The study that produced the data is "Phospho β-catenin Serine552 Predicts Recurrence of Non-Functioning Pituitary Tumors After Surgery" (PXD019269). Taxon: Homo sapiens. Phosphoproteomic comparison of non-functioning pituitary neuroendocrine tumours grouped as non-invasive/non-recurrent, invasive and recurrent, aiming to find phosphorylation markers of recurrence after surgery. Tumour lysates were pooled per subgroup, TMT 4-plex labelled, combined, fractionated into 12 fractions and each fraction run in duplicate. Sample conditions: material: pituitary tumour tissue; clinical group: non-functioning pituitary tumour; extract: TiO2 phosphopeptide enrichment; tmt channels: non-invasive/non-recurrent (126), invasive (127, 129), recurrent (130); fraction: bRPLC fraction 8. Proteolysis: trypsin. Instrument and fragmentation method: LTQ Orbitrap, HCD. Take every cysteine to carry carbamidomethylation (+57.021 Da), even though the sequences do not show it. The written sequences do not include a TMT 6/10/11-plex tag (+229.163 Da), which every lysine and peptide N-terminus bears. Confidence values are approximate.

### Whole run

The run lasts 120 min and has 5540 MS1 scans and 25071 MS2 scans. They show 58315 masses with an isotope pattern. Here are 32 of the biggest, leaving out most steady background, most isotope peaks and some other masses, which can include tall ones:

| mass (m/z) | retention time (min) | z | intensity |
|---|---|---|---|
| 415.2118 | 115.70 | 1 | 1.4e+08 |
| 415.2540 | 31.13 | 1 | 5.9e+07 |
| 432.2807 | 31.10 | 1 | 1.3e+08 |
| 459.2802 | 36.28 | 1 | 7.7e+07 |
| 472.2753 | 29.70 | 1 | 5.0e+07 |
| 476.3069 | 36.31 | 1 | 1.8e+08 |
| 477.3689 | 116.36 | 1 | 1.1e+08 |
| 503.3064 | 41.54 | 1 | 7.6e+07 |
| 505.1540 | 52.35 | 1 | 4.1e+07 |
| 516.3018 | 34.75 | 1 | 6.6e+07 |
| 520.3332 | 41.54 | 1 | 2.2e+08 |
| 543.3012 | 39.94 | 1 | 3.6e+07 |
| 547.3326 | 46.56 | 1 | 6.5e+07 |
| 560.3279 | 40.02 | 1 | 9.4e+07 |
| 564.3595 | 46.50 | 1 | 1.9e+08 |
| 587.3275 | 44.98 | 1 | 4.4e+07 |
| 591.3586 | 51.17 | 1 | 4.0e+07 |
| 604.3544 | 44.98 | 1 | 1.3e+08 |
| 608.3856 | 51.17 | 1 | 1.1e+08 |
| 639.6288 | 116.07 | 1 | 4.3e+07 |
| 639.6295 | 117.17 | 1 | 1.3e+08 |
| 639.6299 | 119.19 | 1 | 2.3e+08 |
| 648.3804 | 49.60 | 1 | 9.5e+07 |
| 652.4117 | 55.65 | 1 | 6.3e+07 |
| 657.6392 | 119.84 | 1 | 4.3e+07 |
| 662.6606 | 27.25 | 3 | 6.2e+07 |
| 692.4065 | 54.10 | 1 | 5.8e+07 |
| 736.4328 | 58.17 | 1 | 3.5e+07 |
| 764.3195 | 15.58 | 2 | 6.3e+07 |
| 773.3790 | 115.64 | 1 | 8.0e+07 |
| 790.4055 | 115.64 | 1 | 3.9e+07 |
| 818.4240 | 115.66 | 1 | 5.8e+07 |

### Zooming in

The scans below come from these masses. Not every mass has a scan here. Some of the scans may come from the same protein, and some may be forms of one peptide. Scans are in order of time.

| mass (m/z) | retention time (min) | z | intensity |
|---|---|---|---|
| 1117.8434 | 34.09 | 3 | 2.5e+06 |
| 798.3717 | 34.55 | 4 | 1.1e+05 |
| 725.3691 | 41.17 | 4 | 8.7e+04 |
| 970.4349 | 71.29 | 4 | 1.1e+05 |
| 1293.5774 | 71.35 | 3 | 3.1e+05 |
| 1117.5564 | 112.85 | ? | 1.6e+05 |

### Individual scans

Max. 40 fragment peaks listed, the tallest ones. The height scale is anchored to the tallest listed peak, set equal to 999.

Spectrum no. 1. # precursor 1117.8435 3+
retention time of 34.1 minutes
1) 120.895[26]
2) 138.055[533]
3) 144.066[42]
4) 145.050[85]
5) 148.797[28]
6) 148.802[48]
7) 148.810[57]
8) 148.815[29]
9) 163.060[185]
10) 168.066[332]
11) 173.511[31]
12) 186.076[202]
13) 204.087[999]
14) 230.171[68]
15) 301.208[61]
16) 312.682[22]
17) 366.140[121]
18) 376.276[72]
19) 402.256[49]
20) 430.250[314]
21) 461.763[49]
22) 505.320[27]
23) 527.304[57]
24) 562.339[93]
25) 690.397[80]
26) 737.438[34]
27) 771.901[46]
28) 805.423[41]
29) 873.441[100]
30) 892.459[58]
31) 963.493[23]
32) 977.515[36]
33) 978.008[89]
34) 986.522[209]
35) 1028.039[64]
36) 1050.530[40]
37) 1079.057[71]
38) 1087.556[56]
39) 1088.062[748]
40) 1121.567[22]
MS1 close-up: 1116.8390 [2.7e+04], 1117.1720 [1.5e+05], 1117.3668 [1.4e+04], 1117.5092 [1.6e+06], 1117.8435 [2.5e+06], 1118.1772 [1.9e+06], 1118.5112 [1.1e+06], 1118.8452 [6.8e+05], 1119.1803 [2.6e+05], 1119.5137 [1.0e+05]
ID: AEPPLN(HexNAc2Hex6)ASASDQGEK at M+1, high
Source protein: Hypoxia up-regulated protein 1 (HYOU1, Q9Y4L1)
Marked peaks: 376.276 -> y1 | 505.320 -> y2 | 562.339 -> y3 | 690.397 -> y4 | 805.423 -> y5 | 892.459 -> y6 | 963.493 -> y7 | 1050.530 -> y8 | 1121.567 -> y9 | 771.901 -> y13 2+ | 301.208 -> b1 | 430.250 -> b2 | 527.304 -> b3 | 737.438 -> b5 | 402.256 -> a2 | 138.055 -> HexNAc fragment | 144.066 -> HexNAc fragment | 168.066 -> HexNAc-2H2O | 186.076 -> HexNAc-H2O | 204.087 -> HexNAc | 366.140 -> HexHexNAc | 986.522 -> Y0 2+ | 1088.062 -> Y1 2+ | 230.171 -> tag ion

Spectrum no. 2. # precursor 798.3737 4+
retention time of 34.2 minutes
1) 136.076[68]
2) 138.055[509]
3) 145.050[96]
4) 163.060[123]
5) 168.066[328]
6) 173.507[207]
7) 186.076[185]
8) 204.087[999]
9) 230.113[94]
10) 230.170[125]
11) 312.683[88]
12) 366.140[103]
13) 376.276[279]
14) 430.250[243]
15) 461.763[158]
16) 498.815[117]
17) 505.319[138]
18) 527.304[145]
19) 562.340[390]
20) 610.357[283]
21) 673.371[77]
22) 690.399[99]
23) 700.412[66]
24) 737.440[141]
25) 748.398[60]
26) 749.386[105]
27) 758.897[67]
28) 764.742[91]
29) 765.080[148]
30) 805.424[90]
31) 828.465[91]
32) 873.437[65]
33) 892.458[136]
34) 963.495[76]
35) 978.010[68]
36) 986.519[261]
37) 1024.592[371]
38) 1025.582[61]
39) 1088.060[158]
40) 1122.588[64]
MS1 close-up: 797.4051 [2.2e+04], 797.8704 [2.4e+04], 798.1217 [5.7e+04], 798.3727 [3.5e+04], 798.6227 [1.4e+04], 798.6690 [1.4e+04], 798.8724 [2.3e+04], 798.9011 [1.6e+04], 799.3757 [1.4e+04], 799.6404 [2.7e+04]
ID: AEPPLN(HexNAc2Hex5)ASASDQGEK at M+2, high
Source protein: Hypoxia up-regulated protein 1 (HYOU1, Q9Y4L1)
Marked peaks: 376.276 -> y1 | 505.319 -> y2 | 562.340 -> y3 | 690.399 -> y4 | 805.424 -> y5 | 892.458 -> y6 | 963.495 -> y7 | 430.250 -> b2 | 527.304 -> b3 | 737.440 -> b5 | 673.371 -> y4-NH3 | 138.055 -> HexNAc fragment | 168.066 -> HexNAc-2H2O | 186.076 -> HexNAc-H2O | 204.087 -> HexNAc | 366.140 -> HexHexNAc | 986.519 -> Y0 2+ | 1088.060 -> Y1 2+ | 230.113 -> int ASA | 230.170 -> tag ion

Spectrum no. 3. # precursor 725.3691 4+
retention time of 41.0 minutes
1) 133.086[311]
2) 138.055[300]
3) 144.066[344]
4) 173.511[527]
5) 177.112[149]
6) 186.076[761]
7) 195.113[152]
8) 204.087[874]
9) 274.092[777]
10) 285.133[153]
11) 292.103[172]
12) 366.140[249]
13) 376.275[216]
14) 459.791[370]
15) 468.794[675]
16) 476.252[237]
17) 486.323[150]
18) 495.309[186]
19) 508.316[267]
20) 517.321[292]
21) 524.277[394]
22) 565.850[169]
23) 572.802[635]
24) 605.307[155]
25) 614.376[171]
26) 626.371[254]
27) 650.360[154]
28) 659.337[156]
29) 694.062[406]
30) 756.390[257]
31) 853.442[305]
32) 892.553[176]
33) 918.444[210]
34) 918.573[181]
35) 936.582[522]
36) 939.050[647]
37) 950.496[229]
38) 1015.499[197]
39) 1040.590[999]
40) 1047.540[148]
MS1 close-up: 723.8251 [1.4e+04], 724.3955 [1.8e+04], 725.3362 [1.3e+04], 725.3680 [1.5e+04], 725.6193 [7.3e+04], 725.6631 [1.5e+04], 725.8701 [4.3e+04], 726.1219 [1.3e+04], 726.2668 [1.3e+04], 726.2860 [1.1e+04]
ID: not identified

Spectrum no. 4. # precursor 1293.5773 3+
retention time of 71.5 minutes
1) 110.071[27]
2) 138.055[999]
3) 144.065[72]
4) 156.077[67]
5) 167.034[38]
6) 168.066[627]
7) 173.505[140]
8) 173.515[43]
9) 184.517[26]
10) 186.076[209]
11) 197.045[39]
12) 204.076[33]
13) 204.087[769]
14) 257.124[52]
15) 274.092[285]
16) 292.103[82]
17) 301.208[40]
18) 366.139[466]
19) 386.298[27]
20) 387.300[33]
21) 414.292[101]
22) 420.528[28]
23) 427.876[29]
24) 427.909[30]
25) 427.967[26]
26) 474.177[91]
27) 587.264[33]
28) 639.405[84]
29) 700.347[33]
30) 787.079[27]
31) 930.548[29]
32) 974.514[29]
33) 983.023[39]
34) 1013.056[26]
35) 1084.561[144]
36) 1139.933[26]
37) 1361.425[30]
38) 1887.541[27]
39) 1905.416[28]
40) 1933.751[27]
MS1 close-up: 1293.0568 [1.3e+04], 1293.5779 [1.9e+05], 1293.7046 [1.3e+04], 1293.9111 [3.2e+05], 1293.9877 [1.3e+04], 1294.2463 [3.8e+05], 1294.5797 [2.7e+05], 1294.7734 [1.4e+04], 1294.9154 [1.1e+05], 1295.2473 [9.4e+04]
ID: ALPQPQN(HexNAc4Hex5NeuAc1)VTSLLGCTH, high
Source protein: Hemopexin (HPX, P02790)
Marked peaks: 156.077 -> y1 | 257.124 -> y2 | 474.177 -> y4 | 587.264 -> y5 | 700.347 -> y6 | 301.208 -> b1 | 414.292 -> b2 | 639.405 -> b4 | 386.298 -> a2 | 138.055 -> HexNAc fragment | 144.065 -> HexNAc fragment | 168.066 -> HexNAc-2H2O | 186.076 -> HexNAc-H2O | 204.087 -> HexNAc | 274.092 -> NeuAc-H2O | 292.103 -> NeuAc | 366.139 -> HexHexNAc | 983.023 -> Y0 2+ | 1084.561 -> Y1 2+ | 110.071 -> immonium H

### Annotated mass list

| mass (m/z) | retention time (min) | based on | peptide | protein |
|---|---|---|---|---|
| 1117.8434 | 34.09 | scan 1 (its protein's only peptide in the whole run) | AEPPLN(HexNAc2Hex6)ASASDQGEK at M+1 | HYOU1 (rests on one peptide) |
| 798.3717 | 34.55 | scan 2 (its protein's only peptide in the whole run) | AEPPLN(HexNAc2Hex5)ASASDQGEK at M+2 | HYOU1 (rests on one peptide) |
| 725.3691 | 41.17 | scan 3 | unknown | - |
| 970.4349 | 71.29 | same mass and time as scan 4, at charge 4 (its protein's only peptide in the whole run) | ALPQPQN(HexNAc4Hex5NeuAc1)VTSLLGCTH | HPX (rests on one peptide) |
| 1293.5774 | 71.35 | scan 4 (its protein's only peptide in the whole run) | ALPQPQN(HexNAc4Hex5NeuAc1)VTSLLGCTH | HPX (rests on one peptide) |
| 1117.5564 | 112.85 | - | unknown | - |